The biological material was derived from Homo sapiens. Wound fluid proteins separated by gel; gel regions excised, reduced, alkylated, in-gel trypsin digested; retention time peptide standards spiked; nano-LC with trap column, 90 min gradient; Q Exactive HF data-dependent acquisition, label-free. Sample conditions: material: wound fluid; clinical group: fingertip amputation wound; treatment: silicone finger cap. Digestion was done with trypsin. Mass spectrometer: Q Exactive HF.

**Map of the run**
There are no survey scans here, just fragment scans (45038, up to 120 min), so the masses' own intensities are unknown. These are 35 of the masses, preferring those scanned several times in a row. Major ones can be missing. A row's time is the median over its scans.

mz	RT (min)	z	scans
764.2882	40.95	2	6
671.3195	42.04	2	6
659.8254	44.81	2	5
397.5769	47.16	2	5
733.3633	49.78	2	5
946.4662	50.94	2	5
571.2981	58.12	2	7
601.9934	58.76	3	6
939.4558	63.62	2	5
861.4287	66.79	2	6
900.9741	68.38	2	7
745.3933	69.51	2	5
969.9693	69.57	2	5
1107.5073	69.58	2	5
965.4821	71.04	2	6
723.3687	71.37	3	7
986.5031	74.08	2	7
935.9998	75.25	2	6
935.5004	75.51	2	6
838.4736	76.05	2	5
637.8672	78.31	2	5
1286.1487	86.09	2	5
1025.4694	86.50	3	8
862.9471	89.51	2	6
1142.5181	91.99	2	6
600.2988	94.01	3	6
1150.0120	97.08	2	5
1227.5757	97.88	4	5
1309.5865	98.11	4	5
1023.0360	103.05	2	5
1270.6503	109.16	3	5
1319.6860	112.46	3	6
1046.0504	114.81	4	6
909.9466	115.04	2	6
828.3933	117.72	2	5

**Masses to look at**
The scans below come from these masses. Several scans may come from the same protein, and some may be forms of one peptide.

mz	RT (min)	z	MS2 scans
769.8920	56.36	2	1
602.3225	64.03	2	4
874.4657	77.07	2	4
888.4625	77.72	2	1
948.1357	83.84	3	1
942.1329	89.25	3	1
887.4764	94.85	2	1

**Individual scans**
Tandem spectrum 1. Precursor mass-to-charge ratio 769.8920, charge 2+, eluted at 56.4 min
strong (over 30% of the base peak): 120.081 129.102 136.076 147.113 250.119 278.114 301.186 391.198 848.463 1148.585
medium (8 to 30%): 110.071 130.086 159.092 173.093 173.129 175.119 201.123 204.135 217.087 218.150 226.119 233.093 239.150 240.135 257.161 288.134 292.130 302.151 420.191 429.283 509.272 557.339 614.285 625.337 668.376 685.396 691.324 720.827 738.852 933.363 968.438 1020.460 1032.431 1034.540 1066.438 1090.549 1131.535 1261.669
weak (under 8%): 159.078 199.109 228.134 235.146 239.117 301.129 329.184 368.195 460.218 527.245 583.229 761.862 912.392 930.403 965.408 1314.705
Assignments: 147.113 y1 +K; 204.135 y2 +G; 301.186 y3 +P; 429.283 y4 +K; 557.339 y5 +Q; 685.396 y6 +Q; 848.463 y7 +Y; 1034.540 y8 +W; 1148.585 y9 +N; 1261.669 y10 +L; 278.114 b2 +NY; 391.198 b3 +L; 691.324 b5 +NW; 129.102 y1-H2O; 130.086 y1-NH3; 668.376 y6-NH3; 965.408 b7-NH3; 250.119 a2; 228.134 internal LN; 257.161 internal QK; 292.130 internal YQ; 301.129 internal NW; 420.191 internal YQQ; 136.076 immonium Y; 159.092 immonium W
Best match: NYLNWYQQKPGK (confidence 99%)

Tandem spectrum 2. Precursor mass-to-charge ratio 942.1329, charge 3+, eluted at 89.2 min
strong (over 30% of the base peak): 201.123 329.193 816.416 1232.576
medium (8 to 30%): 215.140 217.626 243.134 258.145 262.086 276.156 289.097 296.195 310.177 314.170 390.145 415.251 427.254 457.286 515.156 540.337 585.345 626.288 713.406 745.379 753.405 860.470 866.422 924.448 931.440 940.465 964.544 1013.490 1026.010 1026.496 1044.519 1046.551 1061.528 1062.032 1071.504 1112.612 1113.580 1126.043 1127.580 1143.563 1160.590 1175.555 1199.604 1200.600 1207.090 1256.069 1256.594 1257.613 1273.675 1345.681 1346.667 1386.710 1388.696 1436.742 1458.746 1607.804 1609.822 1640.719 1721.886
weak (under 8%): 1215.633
Assignments: 1607.804 y13; 1026.010 y17(2+); 1061.528 y18(2+) +A; 1256.069 y21(2+) +TC(+57.02)Q; 201.123 b2 +VT; 415.251 b4 +IT; 296.195 b3-H2O; 1062.032 y18(2+) isotope
Best match: VTITC(+57.02)QASQDIS(-18.01)NYLNWYQQKPGK (confidence 25%) / VTITC(+57.02)QASQD(-18.01)ISNYLNWYQQKPGK (confidence 5%)

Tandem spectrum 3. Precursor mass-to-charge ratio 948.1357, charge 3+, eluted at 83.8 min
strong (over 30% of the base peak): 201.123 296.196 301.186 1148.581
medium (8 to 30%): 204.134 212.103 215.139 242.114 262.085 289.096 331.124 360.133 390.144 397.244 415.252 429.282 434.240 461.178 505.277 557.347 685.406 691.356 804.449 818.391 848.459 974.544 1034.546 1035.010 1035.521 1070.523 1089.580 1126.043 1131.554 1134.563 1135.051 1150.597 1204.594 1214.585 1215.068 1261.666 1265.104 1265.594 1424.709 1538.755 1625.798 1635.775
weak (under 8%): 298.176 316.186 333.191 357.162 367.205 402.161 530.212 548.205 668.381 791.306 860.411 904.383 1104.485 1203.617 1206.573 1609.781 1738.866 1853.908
Relative to scan 1, this peptide measures about 1303.62 Da heavier. Shared peaks include that scan's y3, y4, y5, y6, y7, y8, y9 and y10.
Assignments: 204.134 y2 +GK; 301.186 y3 +P; 429.282 y4 +K; 557.347 y5 +Q; 685.406 y6 +Q; 848.459 y7 +Y; 1034.546 y8 +W; 1148.581 y9 +N; 1261.666 y10 +L; 1424.709 y11 +Y; 1538.755 y12 +N; 1625.798 y13 +S; 1738.866 y14 +I; 1853.908 y15 +D; 1035.010 y17(2+) +SQ; 1070.523 y18(2+) +A; 1134.563 y19(2+) +Q; 1214.585 y20(2+) +C(+57.02); 1265.104 y21(2+) +T; 201.123 b2 +VT; 415.252 b4 +IT; 1104.485 b10; 668.381 y6-NH3; 1131.554 y9-NH3; 1126.043 y19-NH3(2+); 296.196 b3-H2O; 397.244 b4-H2O; 215.139 internal TI; 262.085 internal TC(+57.02); 289.096 internal C(+57.02)Q; 298.176 internal TIT-H2O; 316.186 internal TIT; 331.124 internal SQD; 360.133 internal C(+57.02)QA; 390.144 internal TC(+57.02)Q; 402.161 internal ASQD; 461.178 internal TC(+57.02)QA; 1265.594 y21(2+) isotope
Best match: VTITC(+57.02)QASQDISNYLNWYQQKPGK (confidence 99%)

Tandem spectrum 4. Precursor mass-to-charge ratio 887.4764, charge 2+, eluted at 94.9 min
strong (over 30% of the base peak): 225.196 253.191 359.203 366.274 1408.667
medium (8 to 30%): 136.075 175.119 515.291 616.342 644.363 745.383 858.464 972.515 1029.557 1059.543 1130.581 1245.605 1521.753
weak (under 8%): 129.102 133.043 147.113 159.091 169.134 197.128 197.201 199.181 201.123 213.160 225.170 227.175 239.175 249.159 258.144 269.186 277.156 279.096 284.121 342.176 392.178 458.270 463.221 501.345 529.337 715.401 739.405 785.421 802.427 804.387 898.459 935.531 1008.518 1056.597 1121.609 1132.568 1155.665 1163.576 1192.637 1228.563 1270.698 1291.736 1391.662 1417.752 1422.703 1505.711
Assignments: 175.119 y1 +R; 359.203 y3 +PS; 458.270 y4 +V; 515.291 y5 +G; 616.342 y6 +T; 745.383 y7 +E; 858.464 y8 +L; 972.515 y9 +N; 1059.543 y10 +S; 1130.581 y11 +A; 1245.605 y12 +D; 1408.667 y13 +Y; 1521.753 y14 +I; 253.191 b2 +(+26.02)-LL; 366.274 b3 +I; 529.337 b4 +Y; 644.363 b5 +D; 715.401 b6 +A; 802.427 b7 +S; 1029.557 b9 +NL; 342.176 y3-NH3; 898.459 b8-H2O; 225.196 a2; 501.345 a4; 169.134 internal VP-CO; 197.128 internal VP; 199.181 internal LI-CO; 227.175 internal LI; 249.159 internal IY-CO; 258.144 internal TGV; 277.156 internal IY; 279.096 internal YD; 392.178 internal IYD; 463.221 internal IYDA; 136.075 immonium Y
Best match: (+26.02)-LLIYDASNLETGVPSR (confidence 85%)

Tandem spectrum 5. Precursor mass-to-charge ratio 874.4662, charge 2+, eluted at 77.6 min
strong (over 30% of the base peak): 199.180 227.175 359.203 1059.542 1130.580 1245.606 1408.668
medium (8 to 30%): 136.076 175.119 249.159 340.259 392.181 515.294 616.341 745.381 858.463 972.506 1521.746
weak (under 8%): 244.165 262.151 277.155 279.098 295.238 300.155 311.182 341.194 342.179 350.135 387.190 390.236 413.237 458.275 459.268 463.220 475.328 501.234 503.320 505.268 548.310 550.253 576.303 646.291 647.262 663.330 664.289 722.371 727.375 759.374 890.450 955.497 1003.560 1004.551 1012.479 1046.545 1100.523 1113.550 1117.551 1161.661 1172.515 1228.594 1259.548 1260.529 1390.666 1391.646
Against scan 4, the neutral mass is about 26.02 Da lighter. The peaks in common include that scan's y7, y8, y9, y10, y11, y12, y13 and y14. Shifted by that mass: scan 4's b2 to 227.175, b3 to 340.259, b4 to 503.320.
Assignments: 175.119 y1 +R; 262.151 y2 +S; 359.203 y3 +P; 458.275 y4 +V; 515.294 y5 +G; 616.341 y6 +T; 745.381 y7 +E; 858.463 y8 +L; 972.506 y9 +N; 1059.542 y10 +S; 1130.580 y11 +A; 1245.606 y12 +D; 1408.668 y13 +Y; 1521.746 y14 +I; 227.175 b2 +LL; 340.259 b3 +I; 503.320 b4 +Y; 341.194 y3-H2O; 342.179 y3-NH3; 727.375 y7-H2O; 1113.550 y11-NH3; 1390.666 y13-H2O; 1391.646 y13-NH3; 199.180 a2; 475.328 a4; 249.159 internal IY-CO; 277.155 internal IY; 279.098 internal YD; 350.135 internal YDA; 387.190 internal ETGV; 390.236 internal LIY; 392.181 internal IYD; 463.220 internal IYDA; 505.268 internal LIYD; 136.076 immonium Y
Best match: LLIYDASNLETGVPSR (confidence 99%)

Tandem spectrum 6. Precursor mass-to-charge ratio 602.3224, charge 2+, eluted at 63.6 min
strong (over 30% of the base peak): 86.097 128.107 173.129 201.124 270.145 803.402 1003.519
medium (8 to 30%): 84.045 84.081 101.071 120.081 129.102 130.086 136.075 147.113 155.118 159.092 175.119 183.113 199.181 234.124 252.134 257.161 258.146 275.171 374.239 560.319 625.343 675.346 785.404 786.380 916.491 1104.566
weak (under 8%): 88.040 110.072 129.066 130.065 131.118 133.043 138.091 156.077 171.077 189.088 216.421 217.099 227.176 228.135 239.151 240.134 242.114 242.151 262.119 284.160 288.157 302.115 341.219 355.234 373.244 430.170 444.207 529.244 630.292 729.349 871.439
Assignments: 147.113 y1 +K; 275.171 y2 +Q; 374.239 y3 +V; 560.319 y4 +W; 675.346 y5 +D; 803.402 y6 +Q; 916.491 y7 +I; 1003.519 y8 +S; 1104.566 y9 +T; 201.124 b2 +VT; 288.157 b3 +S; 129.102 y1-H2O; 130.086 y1-NH3; 257.161 y2-H2O; 258.146 y2-NH3; 786.380 y6-NH3; 183.113 b2-H2O; 270.145 b3-H2O; 173.129 a2; 171.077 internal TS-H2O; 189.088 internal TS; 228.135 internal VQ; 242.151 internal IQ; 302.115 internal DW; 430.170 internal QDW; 444.207 internal SIQD; 529.244 internal QDWV; 84.045 immonium Q-NH3; 84.081 immonium K-NH3; 86.097 immonium L/I; 88.040 immonium D; 101.071 immonium Q; 159.092 immonium W
Best match: VTSIQDWVQK (confidence 99%)

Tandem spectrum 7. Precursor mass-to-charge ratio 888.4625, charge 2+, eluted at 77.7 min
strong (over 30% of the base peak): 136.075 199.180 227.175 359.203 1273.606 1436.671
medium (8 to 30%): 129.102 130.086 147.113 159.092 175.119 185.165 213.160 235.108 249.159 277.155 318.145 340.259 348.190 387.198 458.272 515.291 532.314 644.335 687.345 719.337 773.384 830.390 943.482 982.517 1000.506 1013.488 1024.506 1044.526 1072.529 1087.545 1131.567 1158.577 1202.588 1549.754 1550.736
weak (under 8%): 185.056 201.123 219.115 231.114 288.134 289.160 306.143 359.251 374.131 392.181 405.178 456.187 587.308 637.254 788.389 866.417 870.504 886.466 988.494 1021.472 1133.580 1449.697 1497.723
Against scan 5, this peptide measures about 27.99 Da heavier. Recurring here: scan 5's b2, b3, y1, y3, y4 and y5. Shifted by that mass: scan 5's y6 to 644.335, y7 to 773.384, y8 to 886.466, y9 to 1000.506, y10 to 1087.545.
Assignments: 175.119 y1 +R; 359.203 y3 +PS; 458.272 y4 +V; 515.291 y5 +G; 644.335 y6 +T(+27.99); 773.384 y7 +E; 886.466 y8 +L; 1000.506 y9 +N; 1087.545 y10 +S; 1158.577 y11 +A; 1273.606 y12 +D; 1436.671 y13 +Y; 1549.754 y14 +I; 227.175 b2 +LL; 340.259 b3 +I; 1497.723 b14-NH3; 199.180 a2; 249.159 internal IY-CO; 277.155 internal IY; 392.181 internal IYD; 136.075 immonium Y
Best match: LLIYDASNLET(+27.99)GVPSR (confidence 90%)

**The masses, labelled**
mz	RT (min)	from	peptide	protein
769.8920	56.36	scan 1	NYLNWYQQKPGK	IGKV1-33
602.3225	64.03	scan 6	VTSIQDWVQK	HP
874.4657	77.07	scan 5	LLIYDASNLETGVPSR	IGKV1-33
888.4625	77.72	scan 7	LLIYDASNLET(+27.99)GVPSR	IGKV1-33
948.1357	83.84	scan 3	VTITC(+57.02)QASQDISNYLNWYQQKPGK	IGKV1-33
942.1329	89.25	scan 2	VTITC(+57.02)QASQDIS(-18.01)NYLNWYQQKPGK (only a guess)	IGKV1-33, if the peptide is right
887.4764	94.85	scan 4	(+26.02)-LLIYDASNLETGVPSR	IGKV1-33

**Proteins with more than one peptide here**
- Scans 1, 3, 4, 5 and 7: 3 peptides of Immunoglobulin kappa variable 1-33 (IGKV1-33, P01594). These scans cover residues 41-64 and 68-83 of its 117 residues. Scan 2 may belong here too.